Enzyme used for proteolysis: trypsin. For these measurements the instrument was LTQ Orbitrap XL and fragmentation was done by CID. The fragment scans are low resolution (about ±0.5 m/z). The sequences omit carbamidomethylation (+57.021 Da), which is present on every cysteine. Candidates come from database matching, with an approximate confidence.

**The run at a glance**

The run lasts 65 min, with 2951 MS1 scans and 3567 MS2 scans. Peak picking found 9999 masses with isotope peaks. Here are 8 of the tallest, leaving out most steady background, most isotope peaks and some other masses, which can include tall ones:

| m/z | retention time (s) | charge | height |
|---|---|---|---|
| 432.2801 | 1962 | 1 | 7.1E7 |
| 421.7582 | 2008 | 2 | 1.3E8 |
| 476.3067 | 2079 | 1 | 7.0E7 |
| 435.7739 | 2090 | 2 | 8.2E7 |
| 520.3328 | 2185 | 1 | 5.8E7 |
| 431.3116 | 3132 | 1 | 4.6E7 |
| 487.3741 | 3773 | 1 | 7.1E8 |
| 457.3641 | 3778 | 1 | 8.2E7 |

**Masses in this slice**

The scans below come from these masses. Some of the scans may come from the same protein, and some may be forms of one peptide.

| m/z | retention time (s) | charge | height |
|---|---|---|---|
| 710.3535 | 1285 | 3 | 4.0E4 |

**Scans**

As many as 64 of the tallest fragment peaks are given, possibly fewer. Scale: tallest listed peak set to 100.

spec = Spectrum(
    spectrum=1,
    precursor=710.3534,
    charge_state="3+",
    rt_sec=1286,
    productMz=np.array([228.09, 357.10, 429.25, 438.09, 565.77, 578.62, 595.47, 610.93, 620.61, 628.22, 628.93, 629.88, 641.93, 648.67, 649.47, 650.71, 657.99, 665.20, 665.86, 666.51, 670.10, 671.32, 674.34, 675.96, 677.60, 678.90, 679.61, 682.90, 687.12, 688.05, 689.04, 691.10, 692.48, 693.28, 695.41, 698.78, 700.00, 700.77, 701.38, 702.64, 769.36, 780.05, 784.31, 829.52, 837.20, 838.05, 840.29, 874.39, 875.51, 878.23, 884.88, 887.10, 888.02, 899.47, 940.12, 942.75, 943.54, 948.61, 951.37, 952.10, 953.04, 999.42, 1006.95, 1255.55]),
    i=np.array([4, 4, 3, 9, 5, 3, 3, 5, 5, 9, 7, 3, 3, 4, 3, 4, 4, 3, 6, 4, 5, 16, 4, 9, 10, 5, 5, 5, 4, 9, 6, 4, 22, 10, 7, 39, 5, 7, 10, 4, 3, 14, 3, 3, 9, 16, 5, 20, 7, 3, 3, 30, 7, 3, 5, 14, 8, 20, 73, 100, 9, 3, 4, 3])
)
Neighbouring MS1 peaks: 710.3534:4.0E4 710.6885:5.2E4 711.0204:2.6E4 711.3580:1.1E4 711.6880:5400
Fragment assignments:
- 951.37: y17++
- 887.10: y16++
- 874.39: y8
- 948.61: b17++
- 942.75: y17-H2O++
- 780.05: y14++
- 628.22: b11++
- 837.20: y15++
- 875.51: y8 isotope
- 565.77: y10++
- 228.09: b2
- 357.10: b3
- 784.31: b14++
- 999.42: b9
- 1255.55: b11
Likeliest peptide: VQEVDTQAQKQPQSEAQKS
Match confidence: very high, 99%
Other possibilities: none in contention

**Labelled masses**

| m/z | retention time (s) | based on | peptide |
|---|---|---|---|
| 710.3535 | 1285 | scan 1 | VQEVDTQAQKQPQSEAQKS |